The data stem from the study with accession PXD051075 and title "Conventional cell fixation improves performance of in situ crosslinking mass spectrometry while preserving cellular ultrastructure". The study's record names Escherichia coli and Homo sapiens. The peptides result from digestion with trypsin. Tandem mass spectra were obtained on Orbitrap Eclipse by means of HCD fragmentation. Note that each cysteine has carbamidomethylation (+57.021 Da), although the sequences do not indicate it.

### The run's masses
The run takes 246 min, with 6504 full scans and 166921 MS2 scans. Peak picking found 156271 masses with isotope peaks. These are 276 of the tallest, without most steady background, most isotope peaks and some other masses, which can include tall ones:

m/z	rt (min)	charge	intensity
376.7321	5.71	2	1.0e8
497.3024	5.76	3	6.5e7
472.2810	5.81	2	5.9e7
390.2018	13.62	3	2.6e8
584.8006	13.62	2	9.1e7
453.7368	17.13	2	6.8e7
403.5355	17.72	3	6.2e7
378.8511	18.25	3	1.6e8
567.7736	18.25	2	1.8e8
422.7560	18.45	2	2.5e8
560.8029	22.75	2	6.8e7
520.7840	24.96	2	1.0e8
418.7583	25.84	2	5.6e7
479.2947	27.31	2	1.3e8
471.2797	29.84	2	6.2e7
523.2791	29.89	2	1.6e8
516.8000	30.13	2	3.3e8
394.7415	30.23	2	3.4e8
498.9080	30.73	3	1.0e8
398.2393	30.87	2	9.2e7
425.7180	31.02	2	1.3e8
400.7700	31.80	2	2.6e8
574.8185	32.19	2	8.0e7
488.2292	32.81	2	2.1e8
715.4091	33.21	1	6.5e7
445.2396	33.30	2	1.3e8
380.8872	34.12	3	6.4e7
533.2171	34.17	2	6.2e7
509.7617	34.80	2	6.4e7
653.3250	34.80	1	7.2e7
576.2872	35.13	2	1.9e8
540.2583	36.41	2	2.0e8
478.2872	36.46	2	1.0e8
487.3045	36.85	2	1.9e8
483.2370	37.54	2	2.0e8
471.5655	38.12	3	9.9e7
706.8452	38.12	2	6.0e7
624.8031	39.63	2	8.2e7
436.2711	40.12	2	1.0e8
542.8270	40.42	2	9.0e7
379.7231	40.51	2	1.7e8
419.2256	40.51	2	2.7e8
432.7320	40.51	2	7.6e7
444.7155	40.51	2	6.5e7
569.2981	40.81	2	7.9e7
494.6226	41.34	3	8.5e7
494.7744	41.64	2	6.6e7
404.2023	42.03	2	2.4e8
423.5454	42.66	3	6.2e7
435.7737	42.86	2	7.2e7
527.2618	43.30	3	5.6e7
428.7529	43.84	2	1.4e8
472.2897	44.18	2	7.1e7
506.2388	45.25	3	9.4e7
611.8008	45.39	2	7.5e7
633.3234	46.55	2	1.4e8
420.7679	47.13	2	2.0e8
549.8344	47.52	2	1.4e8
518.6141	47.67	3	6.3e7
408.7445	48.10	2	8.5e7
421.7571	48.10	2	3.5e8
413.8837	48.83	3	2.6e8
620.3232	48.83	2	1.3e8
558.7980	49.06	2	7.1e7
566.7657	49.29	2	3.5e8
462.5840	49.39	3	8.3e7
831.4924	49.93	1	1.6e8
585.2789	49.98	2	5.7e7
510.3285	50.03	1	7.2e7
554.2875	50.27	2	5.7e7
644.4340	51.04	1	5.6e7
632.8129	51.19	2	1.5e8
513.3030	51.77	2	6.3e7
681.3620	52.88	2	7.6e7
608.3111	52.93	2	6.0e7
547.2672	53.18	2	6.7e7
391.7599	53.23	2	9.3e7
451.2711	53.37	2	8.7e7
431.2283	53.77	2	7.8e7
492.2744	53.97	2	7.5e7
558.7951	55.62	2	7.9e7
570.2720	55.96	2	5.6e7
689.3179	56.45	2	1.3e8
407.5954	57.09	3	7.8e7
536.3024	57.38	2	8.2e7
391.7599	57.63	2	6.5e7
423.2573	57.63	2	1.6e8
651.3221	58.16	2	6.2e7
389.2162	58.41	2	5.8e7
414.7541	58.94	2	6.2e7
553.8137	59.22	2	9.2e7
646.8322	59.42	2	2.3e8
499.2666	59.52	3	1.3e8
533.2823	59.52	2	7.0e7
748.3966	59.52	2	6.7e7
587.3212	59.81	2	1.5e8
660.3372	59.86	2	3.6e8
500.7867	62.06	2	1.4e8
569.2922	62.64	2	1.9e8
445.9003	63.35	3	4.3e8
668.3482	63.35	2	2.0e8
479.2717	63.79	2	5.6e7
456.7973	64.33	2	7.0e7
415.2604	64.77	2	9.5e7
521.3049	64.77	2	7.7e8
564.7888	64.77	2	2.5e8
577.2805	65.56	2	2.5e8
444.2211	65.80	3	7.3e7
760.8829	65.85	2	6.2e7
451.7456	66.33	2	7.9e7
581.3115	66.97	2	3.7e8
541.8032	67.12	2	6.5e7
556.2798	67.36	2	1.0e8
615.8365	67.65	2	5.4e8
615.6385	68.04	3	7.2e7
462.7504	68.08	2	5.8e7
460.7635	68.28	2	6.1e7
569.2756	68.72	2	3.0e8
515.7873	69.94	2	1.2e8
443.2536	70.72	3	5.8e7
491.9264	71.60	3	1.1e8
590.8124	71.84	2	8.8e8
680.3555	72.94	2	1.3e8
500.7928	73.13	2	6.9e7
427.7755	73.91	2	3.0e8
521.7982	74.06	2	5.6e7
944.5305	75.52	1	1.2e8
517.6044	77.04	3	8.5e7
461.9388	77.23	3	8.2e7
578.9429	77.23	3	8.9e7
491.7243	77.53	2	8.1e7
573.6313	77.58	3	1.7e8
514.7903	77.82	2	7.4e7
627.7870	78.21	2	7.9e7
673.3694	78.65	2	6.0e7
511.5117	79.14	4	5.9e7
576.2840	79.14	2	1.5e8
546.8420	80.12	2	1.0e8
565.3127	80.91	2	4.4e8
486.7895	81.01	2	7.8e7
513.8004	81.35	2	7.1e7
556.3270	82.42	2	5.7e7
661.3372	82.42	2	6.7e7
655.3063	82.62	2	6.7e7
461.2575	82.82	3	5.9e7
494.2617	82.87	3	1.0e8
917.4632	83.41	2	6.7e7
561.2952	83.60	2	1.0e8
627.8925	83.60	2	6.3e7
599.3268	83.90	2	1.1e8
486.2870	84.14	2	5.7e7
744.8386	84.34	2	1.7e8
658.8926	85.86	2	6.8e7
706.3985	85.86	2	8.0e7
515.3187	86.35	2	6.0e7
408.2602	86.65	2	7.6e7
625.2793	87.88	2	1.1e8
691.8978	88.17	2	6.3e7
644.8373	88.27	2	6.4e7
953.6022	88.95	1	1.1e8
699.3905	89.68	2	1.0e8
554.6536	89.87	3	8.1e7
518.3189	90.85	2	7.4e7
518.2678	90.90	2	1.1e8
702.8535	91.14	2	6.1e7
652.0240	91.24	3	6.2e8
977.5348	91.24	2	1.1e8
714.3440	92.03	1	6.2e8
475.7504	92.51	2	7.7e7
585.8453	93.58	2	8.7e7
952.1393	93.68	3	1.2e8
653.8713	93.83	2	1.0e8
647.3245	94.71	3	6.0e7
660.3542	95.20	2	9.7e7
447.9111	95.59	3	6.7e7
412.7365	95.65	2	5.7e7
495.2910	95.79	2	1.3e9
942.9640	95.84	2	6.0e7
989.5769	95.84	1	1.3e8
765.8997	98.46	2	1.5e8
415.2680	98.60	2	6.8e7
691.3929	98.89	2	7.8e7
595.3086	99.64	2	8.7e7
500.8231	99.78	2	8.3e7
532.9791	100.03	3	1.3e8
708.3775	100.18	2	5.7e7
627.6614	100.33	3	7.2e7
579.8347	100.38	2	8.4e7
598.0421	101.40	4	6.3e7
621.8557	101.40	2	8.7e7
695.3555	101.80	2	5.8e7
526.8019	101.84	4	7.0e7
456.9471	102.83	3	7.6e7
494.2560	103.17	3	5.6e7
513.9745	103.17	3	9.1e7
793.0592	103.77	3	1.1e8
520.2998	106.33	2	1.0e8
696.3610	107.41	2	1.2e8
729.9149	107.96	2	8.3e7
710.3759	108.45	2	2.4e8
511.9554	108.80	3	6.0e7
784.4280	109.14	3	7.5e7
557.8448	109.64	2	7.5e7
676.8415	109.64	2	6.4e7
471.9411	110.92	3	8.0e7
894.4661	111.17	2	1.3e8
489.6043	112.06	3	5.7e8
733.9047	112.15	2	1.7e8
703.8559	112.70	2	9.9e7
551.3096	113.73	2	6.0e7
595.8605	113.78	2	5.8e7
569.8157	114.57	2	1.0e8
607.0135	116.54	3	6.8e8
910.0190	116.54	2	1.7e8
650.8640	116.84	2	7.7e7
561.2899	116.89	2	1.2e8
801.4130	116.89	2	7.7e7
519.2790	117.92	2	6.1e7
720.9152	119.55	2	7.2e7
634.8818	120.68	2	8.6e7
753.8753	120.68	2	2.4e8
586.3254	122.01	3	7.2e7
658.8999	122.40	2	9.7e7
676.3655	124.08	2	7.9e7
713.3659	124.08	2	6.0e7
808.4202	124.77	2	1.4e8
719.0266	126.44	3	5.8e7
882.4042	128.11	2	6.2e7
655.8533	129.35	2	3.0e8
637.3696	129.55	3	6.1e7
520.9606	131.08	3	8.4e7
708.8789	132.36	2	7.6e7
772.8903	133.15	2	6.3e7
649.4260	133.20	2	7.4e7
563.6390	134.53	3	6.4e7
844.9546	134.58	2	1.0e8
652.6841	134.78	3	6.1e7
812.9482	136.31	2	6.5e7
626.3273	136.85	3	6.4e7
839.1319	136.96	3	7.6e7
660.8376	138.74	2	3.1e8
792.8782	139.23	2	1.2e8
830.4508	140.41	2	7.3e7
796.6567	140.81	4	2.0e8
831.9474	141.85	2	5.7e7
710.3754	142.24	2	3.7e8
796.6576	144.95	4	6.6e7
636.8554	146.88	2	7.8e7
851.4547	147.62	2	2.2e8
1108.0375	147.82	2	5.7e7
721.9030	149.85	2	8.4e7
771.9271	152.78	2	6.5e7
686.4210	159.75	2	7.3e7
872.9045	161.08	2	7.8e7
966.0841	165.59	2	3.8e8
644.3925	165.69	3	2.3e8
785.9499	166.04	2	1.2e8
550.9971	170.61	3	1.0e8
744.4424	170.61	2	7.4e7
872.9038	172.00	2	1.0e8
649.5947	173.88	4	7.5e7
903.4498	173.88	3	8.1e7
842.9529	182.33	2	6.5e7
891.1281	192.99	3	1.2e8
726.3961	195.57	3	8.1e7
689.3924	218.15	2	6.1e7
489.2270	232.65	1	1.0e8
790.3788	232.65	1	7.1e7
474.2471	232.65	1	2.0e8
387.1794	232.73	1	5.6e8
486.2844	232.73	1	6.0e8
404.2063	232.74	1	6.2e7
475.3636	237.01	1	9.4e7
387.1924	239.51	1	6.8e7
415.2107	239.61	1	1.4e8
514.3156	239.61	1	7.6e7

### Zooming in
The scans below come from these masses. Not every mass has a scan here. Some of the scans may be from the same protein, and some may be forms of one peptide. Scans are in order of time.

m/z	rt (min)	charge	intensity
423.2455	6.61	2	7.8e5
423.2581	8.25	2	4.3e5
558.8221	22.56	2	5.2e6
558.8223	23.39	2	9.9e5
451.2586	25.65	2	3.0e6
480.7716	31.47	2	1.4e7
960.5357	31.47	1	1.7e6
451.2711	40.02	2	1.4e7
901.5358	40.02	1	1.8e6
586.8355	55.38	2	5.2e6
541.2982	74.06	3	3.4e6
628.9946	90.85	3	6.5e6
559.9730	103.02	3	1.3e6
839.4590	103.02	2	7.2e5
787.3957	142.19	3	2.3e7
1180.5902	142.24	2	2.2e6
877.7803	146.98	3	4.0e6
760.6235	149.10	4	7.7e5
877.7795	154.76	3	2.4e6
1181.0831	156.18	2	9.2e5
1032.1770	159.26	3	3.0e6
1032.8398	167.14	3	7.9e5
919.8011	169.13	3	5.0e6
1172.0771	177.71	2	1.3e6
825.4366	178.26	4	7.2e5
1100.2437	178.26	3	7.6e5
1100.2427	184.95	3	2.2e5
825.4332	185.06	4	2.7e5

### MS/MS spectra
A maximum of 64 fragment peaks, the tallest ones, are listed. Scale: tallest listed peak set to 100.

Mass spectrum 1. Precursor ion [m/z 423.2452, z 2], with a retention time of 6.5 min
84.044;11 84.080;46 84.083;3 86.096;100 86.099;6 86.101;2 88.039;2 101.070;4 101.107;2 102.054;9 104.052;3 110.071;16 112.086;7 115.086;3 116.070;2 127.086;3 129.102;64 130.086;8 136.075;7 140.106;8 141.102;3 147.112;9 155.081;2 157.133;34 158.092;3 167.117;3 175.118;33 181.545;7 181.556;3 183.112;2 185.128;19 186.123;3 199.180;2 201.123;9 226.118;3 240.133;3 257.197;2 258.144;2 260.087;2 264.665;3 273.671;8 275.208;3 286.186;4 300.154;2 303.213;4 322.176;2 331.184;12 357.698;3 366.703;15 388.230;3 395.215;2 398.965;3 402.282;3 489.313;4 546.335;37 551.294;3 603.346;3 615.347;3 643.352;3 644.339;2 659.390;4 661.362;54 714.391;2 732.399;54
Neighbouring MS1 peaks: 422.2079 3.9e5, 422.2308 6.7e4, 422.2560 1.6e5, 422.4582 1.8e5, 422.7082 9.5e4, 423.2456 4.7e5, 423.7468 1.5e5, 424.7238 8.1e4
Possible peptides:
#1 IADGSVKR	high, 99%
Source protein: Aldo-keto reductase family 1 member C2 (AKR1C2, P52895) (or a close relative)
Ions assigned: 86.096 immonium L/I | 661.362 y6 | 732.399 y7 | 84.080 immonium K-NH3 | 546.335 y5 | 157.133 a2 | 175.118 y1 | 185.128 b2 | 366.703 y7++ | 331.184 y6++ | 273.671 y5++ | 112.086 immonium R-NH3 | 286.186 y2-NH3 | 489.313 y4 | 303.213 y2 | 643.352 y6-H2O | 357.698 y7-H2O++ | 264.665 y5-H2O++ | 402.282 y3 | 167.117 b2-H2O | 158.092 y1-NH3 | 88.039 immonium D | 300.154 b3 | 644.339 y6-NH3 | 714.391 y7-H2O | 322.176 y6-H2O++ | 260.087 int(DGS) | 101.107 immonium K

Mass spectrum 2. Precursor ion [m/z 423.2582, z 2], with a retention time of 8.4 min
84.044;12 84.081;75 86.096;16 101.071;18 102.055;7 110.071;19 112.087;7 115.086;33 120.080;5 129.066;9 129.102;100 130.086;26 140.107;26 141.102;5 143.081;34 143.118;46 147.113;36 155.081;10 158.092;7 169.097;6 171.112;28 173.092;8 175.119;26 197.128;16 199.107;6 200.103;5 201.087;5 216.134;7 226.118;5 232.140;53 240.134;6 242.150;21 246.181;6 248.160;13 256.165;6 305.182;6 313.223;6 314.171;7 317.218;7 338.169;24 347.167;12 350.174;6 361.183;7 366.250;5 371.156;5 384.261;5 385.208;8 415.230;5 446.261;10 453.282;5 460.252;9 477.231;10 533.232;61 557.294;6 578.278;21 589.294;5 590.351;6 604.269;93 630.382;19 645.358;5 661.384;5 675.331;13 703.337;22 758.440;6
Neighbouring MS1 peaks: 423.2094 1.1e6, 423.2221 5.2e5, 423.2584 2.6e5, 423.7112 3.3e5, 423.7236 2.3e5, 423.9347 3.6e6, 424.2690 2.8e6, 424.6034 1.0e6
Possible peptides:
#1 SKALEAVK	fairly high, 90%
Source protein: Aldo-keto reductase family 1 member C2 (AKR1C2, P52895)
Ions assigned: 129.102 y1-H2O | 84.081 immonium K-NH3 | 147.113 y1 | 130.086 y1-NH3 | 630.382 y6 | 86.096 immonium L/I | 84.044 immonium E-H2O | 446.261 y4 | 317.218 y3 | 216.134 b2 | 102.055 immonium E | 199.107 b2-NH3 | 246.181 y2
Probably co-isolated: AAVAGEDGR/2 at m/z 423.21, with 143.081 b2 | 175.119 y1 | 232.140 y2 | 242.150 b3 | 347.167 y3 | 533.232 y5 | 604.269 y6 | 703.337 y7

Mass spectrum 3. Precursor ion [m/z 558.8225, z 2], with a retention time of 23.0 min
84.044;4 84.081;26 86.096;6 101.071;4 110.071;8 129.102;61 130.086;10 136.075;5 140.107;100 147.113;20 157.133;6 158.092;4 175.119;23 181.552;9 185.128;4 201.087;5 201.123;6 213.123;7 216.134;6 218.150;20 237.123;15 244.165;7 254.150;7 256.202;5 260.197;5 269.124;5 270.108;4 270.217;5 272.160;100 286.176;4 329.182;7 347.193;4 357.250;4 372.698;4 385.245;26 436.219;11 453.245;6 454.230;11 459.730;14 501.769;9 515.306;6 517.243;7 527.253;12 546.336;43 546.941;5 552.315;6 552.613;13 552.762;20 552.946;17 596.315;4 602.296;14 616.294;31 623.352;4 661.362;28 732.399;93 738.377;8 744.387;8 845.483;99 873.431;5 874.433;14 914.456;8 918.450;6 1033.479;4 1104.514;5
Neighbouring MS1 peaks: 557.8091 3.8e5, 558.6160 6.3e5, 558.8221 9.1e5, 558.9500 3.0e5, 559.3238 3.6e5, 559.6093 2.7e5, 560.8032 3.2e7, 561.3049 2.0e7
Compared with scan 1, this peptide measures about 271.15 Da heavier. Shared peaks include that scan's y1, y5, y6 and y7.
Possible peptides:
#1 SK(prop)IADGSVKR	fairly high, 90%
Source protein: Aldo-keto reductase family 1 member C2 (AKR1C2, P52895) (or a close relative)
Ions assigned: 272.160 b2 | 845.483 y8 | 732.399 y7 | 546.336 y5 | 661.362 y6 | 385.245 b3 | 84.081 immonium K-NH3 | 175.119 y1 | 254.150 b2-H2O | 244.165 a2 | 515.306 y9++ | 86.096 immonium L/I | 157.133 int(IA-CO) | 357.250 a3 | 185.128 int(IA) | 158.092 y1-NH3

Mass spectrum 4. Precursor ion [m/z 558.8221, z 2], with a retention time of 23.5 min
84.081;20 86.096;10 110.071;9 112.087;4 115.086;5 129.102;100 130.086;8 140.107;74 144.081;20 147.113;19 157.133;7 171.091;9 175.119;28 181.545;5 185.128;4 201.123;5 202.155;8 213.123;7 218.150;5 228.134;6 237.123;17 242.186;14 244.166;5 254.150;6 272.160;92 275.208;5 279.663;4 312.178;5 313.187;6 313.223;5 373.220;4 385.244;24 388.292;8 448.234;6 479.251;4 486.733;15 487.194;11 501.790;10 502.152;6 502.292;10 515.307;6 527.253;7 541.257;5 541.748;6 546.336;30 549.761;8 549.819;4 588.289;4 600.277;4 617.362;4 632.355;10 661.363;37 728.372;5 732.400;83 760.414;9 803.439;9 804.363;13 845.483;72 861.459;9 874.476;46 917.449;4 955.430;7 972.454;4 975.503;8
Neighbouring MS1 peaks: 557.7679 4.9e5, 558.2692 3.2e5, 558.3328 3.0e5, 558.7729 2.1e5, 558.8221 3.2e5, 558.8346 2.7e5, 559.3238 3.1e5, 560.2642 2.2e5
Same precursor as scan 3. Shared peaks include scan 3's b2, b3, y1, y5, y6, y7, y8 and y9++.
Possible peptides:
#1 SK(prop)IADGSVKR	fairly high, 90%
Source protein: Aldo-keto reductase family 1 member C2 (AKR1C2, P52895) (or a close relative)
Ions assigned: 272.160 b2 | 732.400 y7 | 845.483 y8 | 661.363 y6 | 546.336 y5 | 175.119 y1 | 385.244 b3 | 84.081 immonium K-NH3 | 86.096 immonium L/I | 515.307 y9++ | 254.150 b2-H2O | 244.166 a2 | 549.819 parent-H2O++ | 112.087 immonium R-NH3

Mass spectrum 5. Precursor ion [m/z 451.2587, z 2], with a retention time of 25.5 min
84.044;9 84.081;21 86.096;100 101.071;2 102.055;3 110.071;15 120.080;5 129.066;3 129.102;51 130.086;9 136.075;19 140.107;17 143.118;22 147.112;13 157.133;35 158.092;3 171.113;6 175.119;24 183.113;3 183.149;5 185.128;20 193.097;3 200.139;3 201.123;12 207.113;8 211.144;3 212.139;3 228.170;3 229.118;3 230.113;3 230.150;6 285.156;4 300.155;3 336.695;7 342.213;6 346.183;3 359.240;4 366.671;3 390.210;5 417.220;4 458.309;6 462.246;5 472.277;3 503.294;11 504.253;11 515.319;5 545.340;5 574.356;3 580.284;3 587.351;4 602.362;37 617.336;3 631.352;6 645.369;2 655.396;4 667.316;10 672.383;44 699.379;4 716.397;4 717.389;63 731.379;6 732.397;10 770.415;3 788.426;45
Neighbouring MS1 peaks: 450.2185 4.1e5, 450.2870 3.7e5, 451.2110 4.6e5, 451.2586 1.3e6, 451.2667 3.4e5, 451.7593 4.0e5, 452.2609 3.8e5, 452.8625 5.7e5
Compared with scan 1, the neutral mass is about 56.03 Da heavier. Shared peaks include that scan's b2, b3 and y1. Moved by the same mass: that scan's y2 to 359.240, y3 to 458.309, y4 to 545.340, y5 to 602.362, y6 to 717.389.
Possible peptides:
#1 IADGSVK(prop)R	fairly high, 90%
Source protein: Aldo-keto reductase family 1 member C2 (AKR1C2, P52895) (or a close relative)
Ions assigned: 86.096 immonium L/I | 717.389 y6 | 788.426 y7 | 602.362 y5 | 157.133 a2 | 175.119 y1 | 185.128 b2 | 342.213 y2-NH3 | 458.309 y3 | 545.340 y4 | 359.240 y2 | 699.379 y6-H2O | 158.092 y1-NH3 | 770.415 y7-H2O | 300.155 b3

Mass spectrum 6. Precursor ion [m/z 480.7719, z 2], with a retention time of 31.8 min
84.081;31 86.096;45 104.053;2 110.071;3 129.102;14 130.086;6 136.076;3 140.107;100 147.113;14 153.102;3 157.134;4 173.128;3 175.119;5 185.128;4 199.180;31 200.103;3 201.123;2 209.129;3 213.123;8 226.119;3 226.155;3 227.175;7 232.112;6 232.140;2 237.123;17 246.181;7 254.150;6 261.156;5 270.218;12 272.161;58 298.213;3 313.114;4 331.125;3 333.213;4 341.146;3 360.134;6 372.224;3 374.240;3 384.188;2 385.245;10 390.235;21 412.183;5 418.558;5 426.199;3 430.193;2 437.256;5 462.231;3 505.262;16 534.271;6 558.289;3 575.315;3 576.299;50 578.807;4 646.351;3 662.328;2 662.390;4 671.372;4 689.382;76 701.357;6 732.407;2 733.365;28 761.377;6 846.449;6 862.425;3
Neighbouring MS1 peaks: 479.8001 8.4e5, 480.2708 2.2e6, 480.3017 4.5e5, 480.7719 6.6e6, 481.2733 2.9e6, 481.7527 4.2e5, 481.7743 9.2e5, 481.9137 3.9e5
Compared with scan 4, this peptide measures about 156.10 Da lighter. Recurring here: scan 4's b2 and b3. Moved by the same mass, divided by the ion's charge: that scan's y5 to 390.235 (y4 here), y6 to 505.262 (y5 here), y7 to 576.299 (y6 here), y8 to 689.382 (y7 here), y9++ to 437.256 (y8++ here).
Possible peptides:
#1 SK(prop)IADGSVK	fairly high, 90%
Source protein: Aldo-keto reductase family 1 member C2 (AKR1C2, P52895) (or a close relative)
Ions assigned: 689.382 y7 | 272.161 b2 | 576.299 y6 | 86.096 immonium L/I | 84.081 immonium K-NH3 | 390.235 y4 | 505.262 y5 | 147.113 y1 | 129.102 y1-H2O | 270.218 int(K(prop)I-CO) | 385.245 b3 | 246.181 y2 | 130.086 y1-NH3 | 254.150 b2-H2O | 437.256 y8++ | 333.213 y3 | 185.128 int(IA) | 157.134 int(IA-CO) | 671.372 y7-H2O | 298.213 int(K(prop)I) | 558.289 y6-H2O | 372.224 y4-H2O | 331.125 int(ADGS)

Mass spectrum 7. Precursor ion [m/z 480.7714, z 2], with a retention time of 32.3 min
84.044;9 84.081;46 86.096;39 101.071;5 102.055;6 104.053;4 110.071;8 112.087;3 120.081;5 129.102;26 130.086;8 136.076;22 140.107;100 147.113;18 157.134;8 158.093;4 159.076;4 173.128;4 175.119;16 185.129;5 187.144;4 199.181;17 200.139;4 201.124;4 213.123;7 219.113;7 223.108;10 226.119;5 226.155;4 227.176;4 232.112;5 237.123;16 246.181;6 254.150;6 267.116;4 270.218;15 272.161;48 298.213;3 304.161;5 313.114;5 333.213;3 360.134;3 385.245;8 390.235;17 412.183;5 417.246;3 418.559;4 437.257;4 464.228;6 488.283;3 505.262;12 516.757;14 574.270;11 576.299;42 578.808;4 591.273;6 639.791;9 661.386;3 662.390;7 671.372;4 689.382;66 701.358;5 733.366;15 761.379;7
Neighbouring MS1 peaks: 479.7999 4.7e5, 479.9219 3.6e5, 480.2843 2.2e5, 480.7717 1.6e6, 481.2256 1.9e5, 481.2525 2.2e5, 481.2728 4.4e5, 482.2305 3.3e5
Same precursor as scan 6. Recurring here: that scan's y1, y2, y3, y4, y5, y6, y7 and y8++.
Possible peptides:
#1 SK(prop)IADGSVK	fairly high, 90%
Source protein: Aldo-keto reductase family 1 member C2 (AKR1C2, P52895) (or a close relative)
Ions assigned: 689.382 y7 | 272.161 b2 | 84.081 immonium K-NH3 | 576.299 y6 | 86.096 immonium L/I | 129.102 y1-H2O | 147.113 y1 | 390.235 y4 | 505.262 y5 | 130.086 y1-NH3 | 385.245 b3 | 254.150 b2-H2O | 246.181 y2 | 671.372 y7-H2O | 437.257 y8++ | 333.213 y3

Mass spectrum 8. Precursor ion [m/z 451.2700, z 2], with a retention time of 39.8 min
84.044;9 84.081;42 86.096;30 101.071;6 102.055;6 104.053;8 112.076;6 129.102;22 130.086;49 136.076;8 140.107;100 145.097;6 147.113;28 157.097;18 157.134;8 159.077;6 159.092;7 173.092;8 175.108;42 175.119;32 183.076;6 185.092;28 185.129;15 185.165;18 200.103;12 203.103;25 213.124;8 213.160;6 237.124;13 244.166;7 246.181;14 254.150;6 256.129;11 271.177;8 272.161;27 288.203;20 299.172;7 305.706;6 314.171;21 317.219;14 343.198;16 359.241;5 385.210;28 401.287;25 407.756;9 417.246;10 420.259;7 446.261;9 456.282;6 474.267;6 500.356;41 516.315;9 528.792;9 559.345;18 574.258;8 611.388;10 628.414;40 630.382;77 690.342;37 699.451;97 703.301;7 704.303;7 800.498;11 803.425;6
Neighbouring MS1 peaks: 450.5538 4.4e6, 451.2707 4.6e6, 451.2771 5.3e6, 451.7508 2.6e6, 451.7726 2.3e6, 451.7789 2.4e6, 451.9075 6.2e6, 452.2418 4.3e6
Against scan 2, the neutral mass is about 56.02 Da heavier. Shared peaks include that scan's y1, y2, y3, y4 and y6. Shifted by that mass: that scan's b2 to 272.161.
Possible peptides:
#1 SK(prop)ALEAVK	fairly high, 90%
Source protein: Aldo-keto reductase family 1 member C2 (AKR1C2, P52895)
Ions assigned: 630.382 y6 | 130.086 y1-NH3 | 84.081 immonium K-NH3 | 86.096 immonium L/I | 147.113 y1 | 385.210 int(ALEA) | 272.161 b2 | 129.102 y1-H2O | 314.171 int(ALE) | 559.345 y5 | 343.198 b3 | 246.181 y2 | 317.219 y3 | 446.261 y4 | 84.044 immonium E-H2O | 407.756 y7++ | 244.166 a2 | 102.055 immonium E | 254.150 b2-H2O | 456.282 b4

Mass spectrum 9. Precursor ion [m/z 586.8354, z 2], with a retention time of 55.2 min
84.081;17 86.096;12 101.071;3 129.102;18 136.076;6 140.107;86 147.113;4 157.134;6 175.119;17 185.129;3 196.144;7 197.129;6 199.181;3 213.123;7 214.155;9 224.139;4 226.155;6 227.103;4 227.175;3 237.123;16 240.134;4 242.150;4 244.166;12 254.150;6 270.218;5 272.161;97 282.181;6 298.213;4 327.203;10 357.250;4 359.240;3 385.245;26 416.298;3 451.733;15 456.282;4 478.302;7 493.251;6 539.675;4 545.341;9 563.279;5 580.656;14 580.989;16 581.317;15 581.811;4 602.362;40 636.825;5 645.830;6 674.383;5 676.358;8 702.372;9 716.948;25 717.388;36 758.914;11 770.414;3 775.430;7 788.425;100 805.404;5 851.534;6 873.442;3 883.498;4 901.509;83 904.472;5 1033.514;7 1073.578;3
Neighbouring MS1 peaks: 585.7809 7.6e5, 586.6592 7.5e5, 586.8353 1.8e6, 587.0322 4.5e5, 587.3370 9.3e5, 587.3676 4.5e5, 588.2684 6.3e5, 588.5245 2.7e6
Compared with scan 3, the neutral mass is about 56.03 Da heavier. Shared peaks include scan 3's b2, b3 and y1. Moved by the same mass: that scan's y5 to 602.362, y6 to 717.388, y7 to 788.425, y8 to 901.509.
Possible peptides:
#1 SK(prop)IADGSVK(prop)R	fairly high, 90%
Source protein: Aldo-keto reductase family 1 member C2 (AKR1C2, P52895) (or a close relative)
Ions assigned: 788.425 y7 | 272.161 b2 | 901.509 y8 | 602.362 y5 | 717.388 y6 | 385.245 b3 | 175.119 y1 | 86.096 immonium L/I | 244.166 a2 | 545.341 y4 | 254.150 b2-H2O | 157.134 int(IA-CO) | 270.218 int(K(prop)I-CO) | 298.213 int(K(prop)I) | 357.250 a3 | 883.498 y8-H2O | 456.282 b4 | 185.129 int(IA) | 359.240 y2 | 770.414 y7-H2O

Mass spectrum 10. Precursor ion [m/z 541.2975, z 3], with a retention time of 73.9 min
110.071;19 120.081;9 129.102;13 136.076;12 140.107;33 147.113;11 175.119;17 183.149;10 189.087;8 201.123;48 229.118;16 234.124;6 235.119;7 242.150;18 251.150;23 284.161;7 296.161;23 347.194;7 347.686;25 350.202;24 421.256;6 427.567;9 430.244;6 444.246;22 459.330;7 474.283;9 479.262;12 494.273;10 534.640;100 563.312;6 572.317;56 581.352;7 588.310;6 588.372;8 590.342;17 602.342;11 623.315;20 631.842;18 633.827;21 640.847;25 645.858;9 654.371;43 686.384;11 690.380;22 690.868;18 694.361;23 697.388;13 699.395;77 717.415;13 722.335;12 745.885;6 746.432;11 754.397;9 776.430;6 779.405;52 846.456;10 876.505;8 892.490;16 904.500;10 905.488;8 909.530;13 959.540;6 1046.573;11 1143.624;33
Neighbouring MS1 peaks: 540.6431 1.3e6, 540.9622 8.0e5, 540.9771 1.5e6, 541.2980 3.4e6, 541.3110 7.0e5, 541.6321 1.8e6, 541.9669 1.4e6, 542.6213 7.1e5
Possible peptides:
#1 DLLHPSLEEEK(prop)KK	low, 55%
#2 DLLHPSLEEEKK(prop)K	very low, 35%
The doubt is over which residue is modified.
Source protein: Ribosomal protein eS27-like (RPS27L, Q71UM5)
Ions assigned, taking the likeliest candidate: 572.317 y9++ | 201.123 a2 | 1143.624 y9 | 640.847 y10++ | 350.202 y5-H2O++ | 110.071 immonium H | 631.842 y10-H2O++ | 229.118 b2 | 697.388 y11++ | 129.102 y1-H2O | 717.415 y5 | 479.262 b4 | 1046.573 y8 | 147.113 y1 | 846.456 y6 | 427.567 y10+++ | 588.372 y4 | 459.330 y3 | 959.540 y7 | 563.312 y9-H2O++ | 776.430 b7

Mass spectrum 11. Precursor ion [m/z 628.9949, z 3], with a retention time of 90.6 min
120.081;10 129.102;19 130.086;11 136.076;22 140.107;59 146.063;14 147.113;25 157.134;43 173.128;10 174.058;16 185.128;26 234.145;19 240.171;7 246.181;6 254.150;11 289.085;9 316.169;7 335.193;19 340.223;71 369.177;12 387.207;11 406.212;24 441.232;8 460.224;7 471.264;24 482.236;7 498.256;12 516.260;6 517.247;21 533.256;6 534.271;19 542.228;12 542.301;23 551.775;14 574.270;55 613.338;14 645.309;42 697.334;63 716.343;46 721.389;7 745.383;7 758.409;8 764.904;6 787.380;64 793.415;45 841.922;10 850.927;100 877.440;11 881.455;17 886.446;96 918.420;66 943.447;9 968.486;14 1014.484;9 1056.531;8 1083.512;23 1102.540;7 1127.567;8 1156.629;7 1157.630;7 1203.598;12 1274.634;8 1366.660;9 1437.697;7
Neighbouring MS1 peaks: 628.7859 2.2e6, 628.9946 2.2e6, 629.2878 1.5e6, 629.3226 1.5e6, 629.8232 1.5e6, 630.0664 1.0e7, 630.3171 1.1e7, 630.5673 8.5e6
Relative to scan 1, this peptide measures about 1039.49 Da heavier. Shared peaks include that scan's b2. Shifted by that mass, divided by the ion's charge: that scan's y5++ to 793.415 (y13++ here), y6++ to 850.927 (y14++ here), y7++ to 886.446 (y15++ here).
Possible peptides:
#1 IADGSVK(prop)REDIFYTSK	medium, 80%
Source protein: Aldo-keto reductase family 1 member C2 (AKR1C2, P52895) (or a close relative), if the peptide is right
Ions assigned: 850.927 y14++ | 886.446 y15++ | 793.415 y13++ | 157.134 a2 | 185.128 b2 | 147.113 y1 | 136.076 immonium Y | 335.193 y3 | 129.102 y1-H2O | 234.145 y2 | 498.256 y4 | 130.086 y1-NH3 | 877.440 y15-H2O++ | 120.081 immonium F | 841.922 y14-H2O++ | 758.409 y6 | 1127.567 b10 | 721.389 y11++ | 764.904 y12++

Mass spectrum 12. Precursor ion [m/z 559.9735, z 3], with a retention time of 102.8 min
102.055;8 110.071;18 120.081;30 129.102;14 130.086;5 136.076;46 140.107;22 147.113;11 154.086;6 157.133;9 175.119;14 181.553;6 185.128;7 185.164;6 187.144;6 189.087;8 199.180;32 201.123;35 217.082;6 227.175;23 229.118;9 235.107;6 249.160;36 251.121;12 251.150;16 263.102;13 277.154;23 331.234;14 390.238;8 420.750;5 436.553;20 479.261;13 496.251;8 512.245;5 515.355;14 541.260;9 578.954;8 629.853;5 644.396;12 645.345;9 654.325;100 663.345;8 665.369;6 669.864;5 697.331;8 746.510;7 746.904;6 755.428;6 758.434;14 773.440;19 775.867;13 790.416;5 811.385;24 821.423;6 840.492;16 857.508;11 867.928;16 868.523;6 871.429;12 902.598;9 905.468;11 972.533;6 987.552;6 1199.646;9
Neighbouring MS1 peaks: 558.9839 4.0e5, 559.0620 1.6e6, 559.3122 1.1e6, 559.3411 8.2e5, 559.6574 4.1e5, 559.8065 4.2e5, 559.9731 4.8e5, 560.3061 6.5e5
Possible peptides:
#1 DLLHPSLEEEK(prop)K(prop)K	fairly high, 90%
Source protein: Ribosomal protein eS27-like (RPS27L, Q71UM5)
Ions assigned: 201.123 a2 | 773.440 y5 | 110.071 immonium H | 331.234 y2 | 129.102 y1-H2O | 515.355 y3 | 479.261 b4 | 644.396 y4 | 905.468 b8 | 147.113 y1 | 229.118 b2 | 1199.646 y9 | 102.055 immonium E | 663.345 b6 | 755.428 y5-H2O | 130.086 y1-NH3

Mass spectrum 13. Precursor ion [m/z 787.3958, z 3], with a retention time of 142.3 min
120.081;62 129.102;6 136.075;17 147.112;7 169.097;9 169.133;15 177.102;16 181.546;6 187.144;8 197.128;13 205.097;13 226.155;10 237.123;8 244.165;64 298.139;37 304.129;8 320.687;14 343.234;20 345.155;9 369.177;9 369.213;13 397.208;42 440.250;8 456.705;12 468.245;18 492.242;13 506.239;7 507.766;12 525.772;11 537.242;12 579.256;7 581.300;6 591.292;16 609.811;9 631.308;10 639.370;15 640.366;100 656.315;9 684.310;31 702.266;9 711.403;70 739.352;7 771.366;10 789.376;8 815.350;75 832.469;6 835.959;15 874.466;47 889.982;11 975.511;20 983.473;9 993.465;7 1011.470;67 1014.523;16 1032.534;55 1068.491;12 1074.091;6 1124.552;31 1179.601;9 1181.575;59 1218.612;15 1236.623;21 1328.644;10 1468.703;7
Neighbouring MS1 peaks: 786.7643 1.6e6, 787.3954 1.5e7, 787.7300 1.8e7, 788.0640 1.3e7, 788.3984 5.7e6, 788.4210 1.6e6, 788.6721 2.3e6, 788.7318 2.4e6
Possible peptides:
#1 LNDGHFMPVLGFGTYAPAEVPK	high, 99%
Source protein: Aldo-keto reductase family 1 member C2 (AKR1C2, P52895) (or a close relative)
Ions assigned: 640.366 y6 | 815.350 b7 | 711.403 y7 | 1011.470 b9 | 244.165 y2 | 120.081 immonium F | 1181.575 b11 | 1032.534 y10 | 874.466 y8 | 397.208 int(PAEV) | 298.139 int(PAE) | 684.310 b6 | 1124.552 b10 | 1236.623 y12 | 343.234 y3 | 975.511 y9 | 136.075 immonium Y | 591.292 b11++ | 1014.523 y10-H2O | 177.102 int(GF-CO) | 1218.612 y12-H2O | 169.133 int(PV-CO) | 320.687 y6++ | 197.128 int(PV) | 205.097 int(GF) | 507.766 y10-H2O++ | 456.705 b8++ | 537.242 b5 | 226.155 y2-H2O | 1328.644 b12 | 169.097 int(AP) | 656.315 b12-NH3++ | 1179.601 y11 | 609.811 y12-H2O++ | 369.177 int(APAE) | 983.473 a9 | 506.239 b9++ | 1468.703 b14-H2O | 993.465 b9-H2O | 147.112 y1 | 581.300 y11-H2O++ | 129.102 y1-H2O

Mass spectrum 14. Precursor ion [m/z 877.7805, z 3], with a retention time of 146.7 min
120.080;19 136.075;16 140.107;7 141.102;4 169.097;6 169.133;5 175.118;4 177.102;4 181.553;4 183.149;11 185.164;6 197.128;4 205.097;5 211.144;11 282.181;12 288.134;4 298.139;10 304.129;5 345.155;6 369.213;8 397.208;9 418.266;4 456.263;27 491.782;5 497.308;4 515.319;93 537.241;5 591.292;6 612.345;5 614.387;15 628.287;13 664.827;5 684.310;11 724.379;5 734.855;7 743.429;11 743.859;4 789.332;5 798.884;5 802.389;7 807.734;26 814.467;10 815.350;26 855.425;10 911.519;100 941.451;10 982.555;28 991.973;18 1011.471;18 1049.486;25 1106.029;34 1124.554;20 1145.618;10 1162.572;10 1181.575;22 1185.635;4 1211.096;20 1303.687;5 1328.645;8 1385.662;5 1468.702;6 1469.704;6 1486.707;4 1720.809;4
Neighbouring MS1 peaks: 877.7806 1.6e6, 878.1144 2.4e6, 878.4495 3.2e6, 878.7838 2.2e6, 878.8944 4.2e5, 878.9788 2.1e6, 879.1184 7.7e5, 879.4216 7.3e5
Relative to scan 13, the neutral mass is about 271.15 Da heavier. Shared peaks include scan 13's b5, b6, b7, b9, b10, b11, b11++ and b12. Moved by the same mass, divided by the ion's charge: scan 13's y1 to 418.266 (y3 here), y2 to 515.319 (y4 here), y3 to 614.387 (y5 here), y6 to 911.519 (y8 here), y6++ to 456.263 (y8++ here).
Possible peptides:
#1 LNDGHFMPVLGFGTYAPAEVPK(prop)SK	fairly high, 90%
Source protein: Aldo-keto reductase family 1 member C2 (AKR1C2, P52895) (or a close relative)
Ions assigned: 911.519 y8 | 515.319 y4 | 982.555 y9 | 456.263 y8++ | 815.350 b7 | 1181.575 b11 | 1124.554 b10 | 120.080 immonium F | 1011.471 b9 | 136.075 immonium Y | 614.387 y5 | 282.181 int(PK(prop)) | 684.310 b6 | 743.429 y6 | 298.139 int(PAE) | 814.467 y7 | 1145.618 y10 | 397.208 int(PAEV) | 1328.645 b12 | 369.213 int(PK(prop)S) | 734.855 b14-H2O++ | 169.097 int(AP) | 1469.704 b14-H2O 13C | 591.292 b11++ | 1468.702 b14-H2O | 491.782 y9++ | 1303.687 y12 | 169.133 int(PV-CO) | 537.241 b5 | 664.827 b12++ | 1385.662 b13 | 205.097 int(GF) | 141.102 int(AP-CO) | 177.102 int(GF-CO) | 197.128 int(PV) | 1720.809 b16 | 418.266 y3 | 497.308 y4-H2O | 1486.707 b14 | 743.859 b14++

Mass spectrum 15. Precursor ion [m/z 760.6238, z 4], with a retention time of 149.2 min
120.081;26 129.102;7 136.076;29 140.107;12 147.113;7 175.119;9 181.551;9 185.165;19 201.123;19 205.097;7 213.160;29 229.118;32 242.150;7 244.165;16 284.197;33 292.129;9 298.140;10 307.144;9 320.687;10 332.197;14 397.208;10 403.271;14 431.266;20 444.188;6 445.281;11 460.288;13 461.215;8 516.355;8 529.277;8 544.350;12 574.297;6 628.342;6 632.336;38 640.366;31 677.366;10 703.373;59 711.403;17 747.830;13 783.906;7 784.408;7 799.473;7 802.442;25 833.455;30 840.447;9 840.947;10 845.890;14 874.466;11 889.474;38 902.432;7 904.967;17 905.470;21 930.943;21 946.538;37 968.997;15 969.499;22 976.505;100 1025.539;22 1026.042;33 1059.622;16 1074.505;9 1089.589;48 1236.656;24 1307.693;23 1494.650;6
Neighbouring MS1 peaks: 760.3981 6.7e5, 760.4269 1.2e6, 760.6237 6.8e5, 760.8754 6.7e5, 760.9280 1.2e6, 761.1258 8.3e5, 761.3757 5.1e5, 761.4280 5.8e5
Against scan 13, this peptide measures about 679.30 Da heavier. Shared peaks include that scan's y1, y2, y6, y6++, y7 and y8. Shifted by that mass, divided by the ion's charge: that scan's b7 to 1494.650 (b12 here), b9++ to 845.890 (b14++ here), b11++ to 930.943 (b16++ here).
Possible peptides:
#1 YQCVKLN(deam)DGHFMPVLGFGTYAPAEVPK	medium, 80%
Source protein: Aldo-keto reductase family 1 member C2 (AKR1C2, P52895) (or a close relative), if the peptide is right
Ions assigned: 640.366 y6 | 136.076 immonium Y | 120.081 immonium F | 930.943 b16++ | 711.403 y7 | 244.165 y2 | 845.890 b14++ | 747.830 b12++ | 874.466 y8 | 320.687 y6++ | 292.129 b2 | 1074.505 b19-H2O++ | 902.432 b15++ | 147.113 y1 | 129.102 y1-H2O | 1494.650 b12

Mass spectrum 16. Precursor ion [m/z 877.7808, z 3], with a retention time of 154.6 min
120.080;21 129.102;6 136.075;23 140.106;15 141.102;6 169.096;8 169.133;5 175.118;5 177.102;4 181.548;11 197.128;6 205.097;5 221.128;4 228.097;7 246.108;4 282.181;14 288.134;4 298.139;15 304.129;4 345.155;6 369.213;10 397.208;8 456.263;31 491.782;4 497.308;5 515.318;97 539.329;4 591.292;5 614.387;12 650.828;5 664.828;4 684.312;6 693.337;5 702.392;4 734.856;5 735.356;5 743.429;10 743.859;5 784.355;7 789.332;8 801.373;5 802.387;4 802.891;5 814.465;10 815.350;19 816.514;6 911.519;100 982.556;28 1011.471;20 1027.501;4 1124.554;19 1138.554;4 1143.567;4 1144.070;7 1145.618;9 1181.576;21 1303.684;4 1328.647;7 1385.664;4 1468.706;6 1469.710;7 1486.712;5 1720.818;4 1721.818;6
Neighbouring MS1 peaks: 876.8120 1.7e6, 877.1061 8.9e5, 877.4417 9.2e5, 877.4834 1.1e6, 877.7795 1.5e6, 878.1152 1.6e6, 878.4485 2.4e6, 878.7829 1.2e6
Same precursor as scan 14, but 8 min later. Shared peaks include scan 14's y6, y7, y8, y8++, y9, y9++, y10 and y12.
Possible peptides:
#1 LNDGHFMPVLGFGTYAPAEVPK(prop)SK	fairly high, 90%
Source protein: Aldo-keto reductase family 1 member C2 (AKR1C2, P52895) (or a close relative)
Ions assigned: 911.519 y8 | 515.318 y4 | 456.263 y8++ | 982.556 y9 | 136.075 immonium Y | 1181.576 b11 | 120.080 immonium F | 1011.471 b9 | 815.350 b7 | 1124.554 b10 | 298.139 int(PAE) | 282.181 int(PK(prop)) | 614.387 y5 | 743.429 y6 | 814.465 y7 | 369.213 int(PK(prop)S) | 1145.618 y10 | 397.208 int(PAEV) | 169.096 int(AP) | 1328.647 b12 | 1469.710 b14-H2O 13C | 1468.706 b14-H2O | 197.128 int(PV) | 129.102 y1-H2O | 684.312 b6 | 1721.818 b16 13C | 141.102 int(AP-CO) | 591.292 b11++ | 205.097 int(GF) | 169.133 int(PV-CO) | 735.356 b14-H2O++ 13C | 1486.712 b14 | 734.856 b14-H2O++ | 743.859 b14++ | 497.308 y4-H2O | 693.337 b13++ | 1720.818 b16 | 1303.684 y12 | 177.102 int(GF-CO) | 491.782 y9++ | 1385.664 b13 | 664.828 b12++

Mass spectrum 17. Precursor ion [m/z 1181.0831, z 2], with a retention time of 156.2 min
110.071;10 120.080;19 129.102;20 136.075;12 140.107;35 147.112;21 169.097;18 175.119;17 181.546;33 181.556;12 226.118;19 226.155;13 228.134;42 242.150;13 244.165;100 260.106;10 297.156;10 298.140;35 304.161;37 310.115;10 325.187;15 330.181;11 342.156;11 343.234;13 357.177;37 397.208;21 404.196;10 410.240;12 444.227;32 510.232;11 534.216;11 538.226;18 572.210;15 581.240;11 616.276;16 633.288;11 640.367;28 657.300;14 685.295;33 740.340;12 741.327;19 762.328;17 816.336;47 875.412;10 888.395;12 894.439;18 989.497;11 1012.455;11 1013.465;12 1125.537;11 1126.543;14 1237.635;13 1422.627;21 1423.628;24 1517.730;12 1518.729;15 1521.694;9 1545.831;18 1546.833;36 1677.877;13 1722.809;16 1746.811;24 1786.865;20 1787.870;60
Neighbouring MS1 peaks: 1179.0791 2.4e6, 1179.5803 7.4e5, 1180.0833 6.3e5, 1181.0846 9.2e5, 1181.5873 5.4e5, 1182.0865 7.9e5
Possible peptides: unknown

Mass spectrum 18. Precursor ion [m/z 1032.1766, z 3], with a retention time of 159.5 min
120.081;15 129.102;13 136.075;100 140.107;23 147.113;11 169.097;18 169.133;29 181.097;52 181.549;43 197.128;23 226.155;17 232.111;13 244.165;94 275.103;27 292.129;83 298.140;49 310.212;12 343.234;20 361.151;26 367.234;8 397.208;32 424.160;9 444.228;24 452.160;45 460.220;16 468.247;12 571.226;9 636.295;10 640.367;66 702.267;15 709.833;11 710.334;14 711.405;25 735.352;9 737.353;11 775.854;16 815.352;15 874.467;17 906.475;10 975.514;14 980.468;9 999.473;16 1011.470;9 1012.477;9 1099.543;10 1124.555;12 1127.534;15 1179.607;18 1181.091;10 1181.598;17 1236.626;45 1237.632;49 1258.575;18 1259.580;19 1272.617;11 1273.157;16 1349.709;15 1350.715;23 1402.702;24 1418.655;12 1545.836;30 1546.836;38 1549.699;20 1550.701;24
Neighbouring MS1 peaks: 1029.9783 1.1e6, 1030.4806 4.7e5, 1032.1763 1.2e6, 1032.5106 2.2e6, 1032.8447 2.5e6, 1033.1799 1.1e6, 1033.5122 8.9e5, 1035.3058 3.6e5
Relative to scan 13, this peptide measures about 734.34 Da heavier. The peaks in common include that scan's y2, y3, y6, y7, y8, y9, y11 and y12. Shifted by that mass: that scan's b6 to 1418.655 (b11 here), b7 to 1549.699 (b12 here).
Possible peptides:
#1 YQCVK(prop)LNDGHFMPVLGFGTYAPAEVPK	fairly high, 90%
Source protein: Aldo-keto reductase family 1 member C2 (AKR1C2, P52895) (or a close relative)
Ions assigned: 136.075 immonium Y | 244.165 y2 | 292.129 b2 | 640.367 y6 | 298.140 int(PAE) | 1237.632 y12 13C | 1236.626 y12 | 452.160 b3 | 1546.836 y15 13C | 397.208 int(PAEV) | 1545.836 y15 | 169.133 int(PV-CO) | 275.103 b2-NH3 | 711.405 y7 | 1550.701 b12 13C | 444.228 int(CVK(prop)) | 197.128 int(PV) | 1350.715 y13 13C | 1549.699 b12 | 343.234 y3 | 1179.607 y11 | 169.097 int(AP) | 874.467 y8 | 226.155 y2-H2O | 1349.709 y13 | 120.081 immonium F | 975.514 y9 | 710.334 b11++ 13C | 129.102 y1-H2O | 1418.655 b11 | 310.212 int(PVL) | 709.833 b11++ | 147.113 y1 | 636.295 b10++ | 424.160 int(NDGH) | 735.352 b5 | 367.234 int(PVLG)

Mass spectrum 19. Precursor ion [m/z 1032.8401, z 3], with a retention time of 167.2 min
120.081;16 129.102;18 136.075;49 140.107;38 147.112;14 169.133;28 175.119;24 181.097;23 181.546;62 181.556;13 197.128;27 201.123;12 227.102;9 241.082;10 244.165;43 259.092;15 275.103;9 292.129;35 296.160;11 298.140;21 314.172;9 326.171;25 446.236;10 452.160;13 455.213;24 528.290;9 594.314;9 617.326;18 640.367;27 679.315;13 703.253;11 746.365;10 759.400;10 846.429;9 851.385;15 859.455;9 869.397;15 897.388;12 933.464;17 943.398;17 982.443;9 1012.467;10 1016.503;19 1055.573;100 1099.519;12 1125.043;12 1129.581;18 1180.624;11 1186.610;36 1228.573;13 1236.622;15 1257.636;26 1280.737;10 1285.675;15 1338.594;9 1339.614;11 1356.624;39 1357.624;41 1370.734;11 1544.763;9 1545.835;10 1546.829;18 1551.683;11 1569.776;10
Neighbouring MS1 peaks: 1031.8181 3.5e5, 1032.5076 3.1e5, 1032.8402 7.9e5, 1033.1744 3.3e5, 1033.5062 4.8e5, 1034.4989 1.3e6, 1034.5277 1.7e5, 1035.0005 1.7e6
Possible peptides:
#1 YQCVK(ac)LNDGHFM(ox)PVLGFGTYAPAEVPK	very low, 35%
Source protein: Aldo-keto reductase family 1 member C2 (AKR1C2, P52895) (or a close relative), if the peptide is right
Ions assigned: 136.075 immonium Y | 244.165 y2 | 292.129 b2 | 640.367 y6 | 1546.829 y15 13C | 129.102 y1-H2O | 120.081 immonium F | 1236.622 y12 | 147.112 y1 | 452.160 b3 | 1551.683 b12 | 1545.835 y15 | 275.103 b2-NH3

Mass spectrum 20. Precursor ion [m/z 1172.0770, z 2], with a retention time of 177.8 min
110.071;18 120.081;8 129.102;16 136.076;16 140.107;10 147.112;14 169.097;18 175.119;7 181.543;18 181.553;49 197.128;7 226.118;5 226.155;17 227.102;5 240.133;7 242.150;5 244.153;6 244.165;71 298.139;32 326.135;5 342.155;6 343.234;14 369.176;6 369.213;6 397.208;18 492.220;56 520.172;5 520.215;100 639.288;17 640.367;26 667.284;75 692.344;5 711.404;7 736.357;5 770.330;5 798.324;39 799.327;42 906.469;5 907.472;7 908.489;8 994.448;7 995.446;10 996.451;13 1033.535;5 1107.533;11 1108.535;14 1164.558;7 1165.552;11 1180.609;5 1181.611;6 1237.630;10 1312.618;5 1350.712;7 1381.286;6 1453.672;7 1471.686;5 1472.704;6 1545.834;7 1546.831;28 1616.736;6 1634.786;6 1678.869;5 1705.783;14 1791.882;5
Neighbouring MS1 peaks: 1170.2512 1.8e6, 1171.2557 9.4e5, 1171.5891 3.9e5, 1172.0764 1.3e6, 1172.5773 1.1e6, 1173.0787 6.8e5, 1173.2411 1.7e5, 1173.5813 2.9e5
Compared with scan 13, this peptide measures about 17.03 Da lighter. The peaks in common include scan 13's y1, y2, y3, y6 and y7. Shifted by that mass: scan 13's b5 to 520.215, b6 to 667.284, b7 to 798.324, b9 to 994.448, b10 to 1107.533.
Possible peptides:
#1 LN(-nh3)DGHFMPVLGFGTYAPAEVPK	medium, 70%
Source protein: Aldo-keto reductase family 1 member C2 (AKR1C2, P52895) (or a close relative), if the peptide is right
Ions assigned: 520.215 b5 | 667.284 b6 | 244.165 y2 | 492.220 a5 | 798.324 b7 | 298.139 a3 | 640.367 y6 | 397.208 int(PAEV) | 110.071 immonium H | 169.097 int(AP) | 639.288 a6 | 226.155 y2-H2O | 129.102 y1-H2O | 136.076 immonium Y | 147.112 y1 | 343.234 y3 | 1108.535 b10 13C | 1107.533 b10 | 120.081 immonium F | 1545.834 y15 | 711.404 y7 | 1164.558 b11 | 994.448 b9 | 197.128 int(PV) | 240.133 int(APA) | 369.176 int(APAE) | 342.155 int(GHF) | 770.330 a7 | 326.135 b3

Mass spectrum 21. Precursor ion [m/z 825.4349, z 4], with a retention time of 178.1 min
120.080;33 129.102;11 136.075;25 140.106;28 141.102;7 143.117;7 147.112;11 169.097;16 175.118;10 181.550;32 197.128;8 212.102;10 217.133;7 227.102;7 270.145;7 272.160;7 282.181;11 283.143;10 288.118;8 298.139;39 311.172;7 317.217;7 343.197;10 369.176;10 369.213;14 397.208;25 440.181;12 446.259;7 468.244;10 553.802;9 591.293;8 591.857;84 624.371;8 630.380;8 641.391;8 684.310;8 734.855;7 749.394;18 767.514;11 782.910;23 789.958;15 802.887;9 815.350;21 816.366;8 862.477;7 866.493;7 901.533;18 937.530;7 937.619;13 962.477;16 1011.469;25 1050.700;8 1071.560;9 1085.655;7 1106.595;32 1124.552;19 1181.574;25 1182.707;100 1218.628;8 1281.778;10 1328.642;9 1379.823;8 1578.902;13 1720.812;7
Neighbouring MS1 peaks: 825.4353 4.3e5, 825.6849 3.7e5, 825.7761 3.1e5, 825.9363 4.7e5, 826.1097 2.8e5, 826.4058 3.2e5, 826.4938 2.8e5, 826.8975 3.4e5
Against scan 16, the neutral mass is about 667.39 Da heavier. The peaks in common include that scan's b6, b7, b9, b10, b11, b11++, b12 and b16. Shifted by that mass, divided by the ion's charge: scan 16's y4 to 1182.707 (y10 here), y5 to 1281.778 (y11 here), y8 to 1578.902 (y14 here), y8++ to 789.958 (y14++ here).
Possible peptides:
#1 LNDGHFMPVLGFGTYAPAEVPK(prop)SK(prop)ALEAVK	fairly high, 90%
Source protein: Aldo-keto reductase family 1 member C2 (AKR1C2, P52895)
Ions assigned: 1182.707 y10 | 591.857 y10++ | 298.139 int(PAE) | 120.080 immonium F | 1181.574 b11 | 397.208 int(PAEV) | 136.075 immonium Y | 1011.469 b9 | 815.350 b7 | 1124.552 b10 | 901.533 y8 | 169.097 int(AP) | 789.958 y14++ | 369.213 int(PK(prop)S) | 1578.902 y14 | 147.112 y1 | 129.102 y1-H2O | 282.181 int(PK(prop)) | 1281.778 y11 | 369.176 int(APAE) | 343.197 int(SK(prop)A) | 1328.642 b12 | 624.371 int(PK(prop)SK(prop)A) | 630.380 y6 | 684.310 b6 | 641.391 y11++ | 591.293 b11++ | 197.128 int(PV) | 1720.812 b16 | 141.102 int(AP-CO) | 272.160 int(K(prop)S) | 734.855 b14-H2O++ | 446.259 y4 | 317.217 y3 | 1085.655 y9

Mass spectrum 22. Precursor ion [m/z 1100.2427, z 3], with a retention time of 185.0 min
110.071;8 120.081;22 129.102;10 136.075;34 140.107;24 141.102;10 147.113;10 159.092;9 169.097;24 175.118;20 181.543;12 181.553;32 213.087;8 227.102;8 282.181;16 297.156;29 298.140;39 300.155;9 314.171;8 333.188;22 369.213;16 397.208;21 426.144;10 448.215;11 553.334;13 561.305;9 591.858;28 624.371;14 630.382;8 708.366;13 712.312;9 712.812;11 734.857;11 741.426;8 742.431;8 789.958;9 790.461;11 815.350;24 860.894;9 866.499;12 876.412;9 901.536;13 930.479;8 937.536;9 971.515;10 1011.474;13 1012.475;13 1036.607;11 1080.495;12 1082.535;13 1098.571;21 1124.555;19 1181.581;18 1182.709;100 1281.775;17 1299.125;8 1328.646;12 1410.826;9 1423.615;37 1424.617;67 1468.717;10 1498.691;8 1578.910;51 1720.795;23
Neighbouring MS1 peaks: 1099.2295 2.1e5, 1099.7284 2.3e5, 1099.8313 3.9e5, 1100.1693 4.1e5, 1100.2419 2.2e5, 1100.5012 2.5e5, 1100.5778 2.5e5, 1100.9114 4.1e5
Possible peptides:
#1 LNDGHFMPVLGFGTYAPAEVPK(prop)SK(prop)ALEAVK	low, 40%
Source protein: Aldo-keto reductase family 1 member C2 (AKR1C2, P52895), if the peptide is right
Ions assigned: 1182.709 y10 | 1578.910 y14 | 298.140 int(PAE) | 136.075 immonium Y | 591.858 y10++ | 169.097 int(AP) | 815.350 b7 | 120.081 immonium F | 397.208 int(PAEV) | 1124.555 b10 | 1181.581 b11 | 1281.775 y11 | 369.213 int(PK(prop)S) | 282.181 int(PK(prop)) | 624.371 int(PK(prop)SK(prop)A) | 901.536 y8 | 553.334 int(PK(prop)SK(prop)) | 1012.475 b9 13C | 1011.474 b9 | 1328.646 b12 | 734.857 b14-H2O++ | 790.461 y14++ 13C | 141.102 int(AP-CO) | 147.113 y1 | 1468.717 b14-H2O | 129.102 y1-H2O | 300.155 int(AEV) | 1410.826 y12 | 789.958 y14++ | 110.071 immonium H | 741.426 y13++ | 314.171 int(ALE) | 630.382 y6

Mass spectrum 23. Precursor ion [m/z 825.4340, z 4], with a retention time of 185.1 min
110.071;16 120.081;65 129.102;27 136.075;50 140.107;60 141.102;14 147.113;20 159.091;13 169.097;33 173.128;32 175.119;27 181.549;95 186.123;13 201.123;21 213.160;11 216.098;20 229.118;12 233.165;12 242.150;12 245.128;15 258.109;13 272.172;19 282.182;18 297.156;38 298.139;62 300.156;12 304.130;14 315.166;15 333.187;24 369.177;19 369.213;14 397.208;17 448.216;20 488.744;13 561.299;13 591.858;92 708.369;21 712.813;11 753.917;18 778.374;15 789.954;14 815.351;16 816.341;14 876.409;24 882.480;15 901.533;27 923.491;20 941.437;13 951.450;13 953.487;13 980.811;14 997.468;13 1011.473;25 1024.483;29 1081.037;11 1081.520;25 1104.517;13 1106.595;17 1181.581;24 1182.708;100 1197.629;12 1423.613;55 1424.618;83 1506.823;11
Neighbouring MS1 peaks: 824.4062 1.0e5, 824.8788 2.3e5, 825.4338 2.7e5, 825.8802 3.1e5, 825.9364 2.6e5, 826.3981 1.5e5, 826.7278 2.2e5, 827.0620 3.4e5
Possible peptides:
#1 LNDGHFMPVLGFGTYAPAEVPK(prop)SK(prop)ALEAVK	very low, 30%
#2 LNDGHFMPVLGFGTYAPAEVPK(prop)SKALEAVK(prop)	very low, 10%
The doubt is over which residue is modified.
Source protein: Aldo-keto reductase family 1 member C2 (AKR1C2, P52895), if the peptide is right
Ions assigned, taking the likeliest candidate: 1182.708 y10 | 591.858 y10++ | 120.081 immonium F | 298.139 int(PAE) | 136.075 immonium Y | 901.533 y8 | 129.102 y1-H2O | 1011.473 b9 | 1181.581 b11 | 147.113 y1 | 272.172 y7+++ | 369.177 int(APAE) | 397.208 int(PAEV) | 815.351 b7 | 110.071 immonium H | 315.166 a3 | 789.954 y14++ | 369.213 int(PK(prop)S) | 300.156 int(AEV)

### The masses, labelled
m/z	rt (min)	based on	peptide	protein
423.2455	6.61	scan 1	IADGSVKR	AKR1C2 (or a close relative)
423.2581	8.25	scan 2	SKALEAVK	AKR1C2
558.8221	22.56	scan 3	SK(prop)IADGSVKR	AKR1C2 (or a close relative)
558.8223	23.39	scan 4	SK(prop)IADGSVKR	AKR1C2 (or a close relative)
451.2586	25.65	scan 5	IADGSVK(prop)R	AKR1C2 (or a close relative)
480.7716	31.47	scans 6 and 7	SK(prop)IADGSVK	AKR1C2 (or a close relative)
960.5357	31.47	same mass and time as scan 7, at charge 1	SK(prop)IADGSVK	AKR1C2 (or a close relative)
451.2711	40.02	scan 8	SK(prop)ALEAVK	AKR1C2
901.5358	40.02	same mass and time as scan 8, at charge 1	SK(prop)ALEAVK	AKR1C2
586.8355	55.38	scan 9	SK(prop)IADGSVK(prop)R	AKR1C2 (or a close relative)
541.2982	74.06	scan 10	DLLHPSLEEEK(prop)KK (site uncertain)	RPS27L
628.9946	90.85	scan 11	IADGSVK(prop)REDIFYTSK (uncertain)	AKR1C2 (or a close relative), if the peptide is right
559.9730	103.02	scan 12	DLLHPSLEEEK(prop)K(prop)K	RPS27L
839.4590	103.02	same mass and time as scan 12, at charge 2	DLLHPSLEEEK(prop)K(prop)K	RPS27L
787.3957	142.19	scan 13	LNDGHFMPVLGFGTYAPAEVPK	AKR1C2 (or a close relative)
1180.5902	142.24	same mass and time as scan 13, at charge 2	LNDGHFMPVLGFGTYAPAEVPK	AKR1C2 (or a close relative)
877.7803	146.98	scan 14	LNDGHFMPVLGFGTYAPAEVPK(prop)SK	AKR1C2 (or a close relative)
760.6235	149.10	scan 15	YQCVKLN(deam)DGHFMPVLGFGTYAPAEVPK (uncertain)	AKR1C2 (or a close relative), if the peptide is right
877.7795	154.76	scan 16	LNDGHFMPVLGFGTYAPAEVPK(prop)SK	AKR1C2 (or a close relative)
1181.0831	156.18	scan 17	unassigned	-
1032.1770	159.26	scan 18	YQCVK(prop)LNDGHFMPVLGFGTYAPAEVPK	AKR1C2 (or a close relative)
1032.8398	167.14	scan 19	YQCVK(ac)LNDGHFM(ox)PVLGFGTYAPAEVPK (only a guess)	AKR1C2 (or a close relative), if the peptide is right
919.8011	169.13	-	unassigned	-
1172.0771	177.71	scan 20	LN(-nh3)DGHFMPVLGFGTYAPAEVPK (uncertain)	AKR1C2 (or a close relative), if the peptide is right
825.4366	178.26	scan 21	LNDGHFMPVLGFGTYAPAEVPK(prop)SK(prop)ALEAVK	AKR1C2
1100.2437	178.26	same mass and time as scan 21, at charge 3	LNDGHFMPVLGFGTYAPAEVPK(prop)SK(prop)ALEAVK	AKR1C2
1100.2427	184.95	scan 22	LNDGHFMPVLGFGTYAPAEVPK(prop)SK(prop)ALEAVK (only a guess)	AKR1C2, if the peptide is right
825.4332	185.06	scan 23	LNDGHFMPVLGFGTYAPAEVPK(prop)SK(prop)ALEAVK (only a guess)	AKR1C2, if the peptide is right

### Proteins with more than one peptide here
- Scans 1, 2, 3, 4, 5, 6, 7, 8, 9, 13, 14, 16, 18 and 21: 8 peptides of Aldo-keto reductase family 1 member C2 (AKR1C2, P52895). These scans cover residues 5-39 and 67-76 of its 323 residues. 6 of the peptides could also come from a close relative. Scans 11, 15, 19, 20, 22 and 23 may belong here too.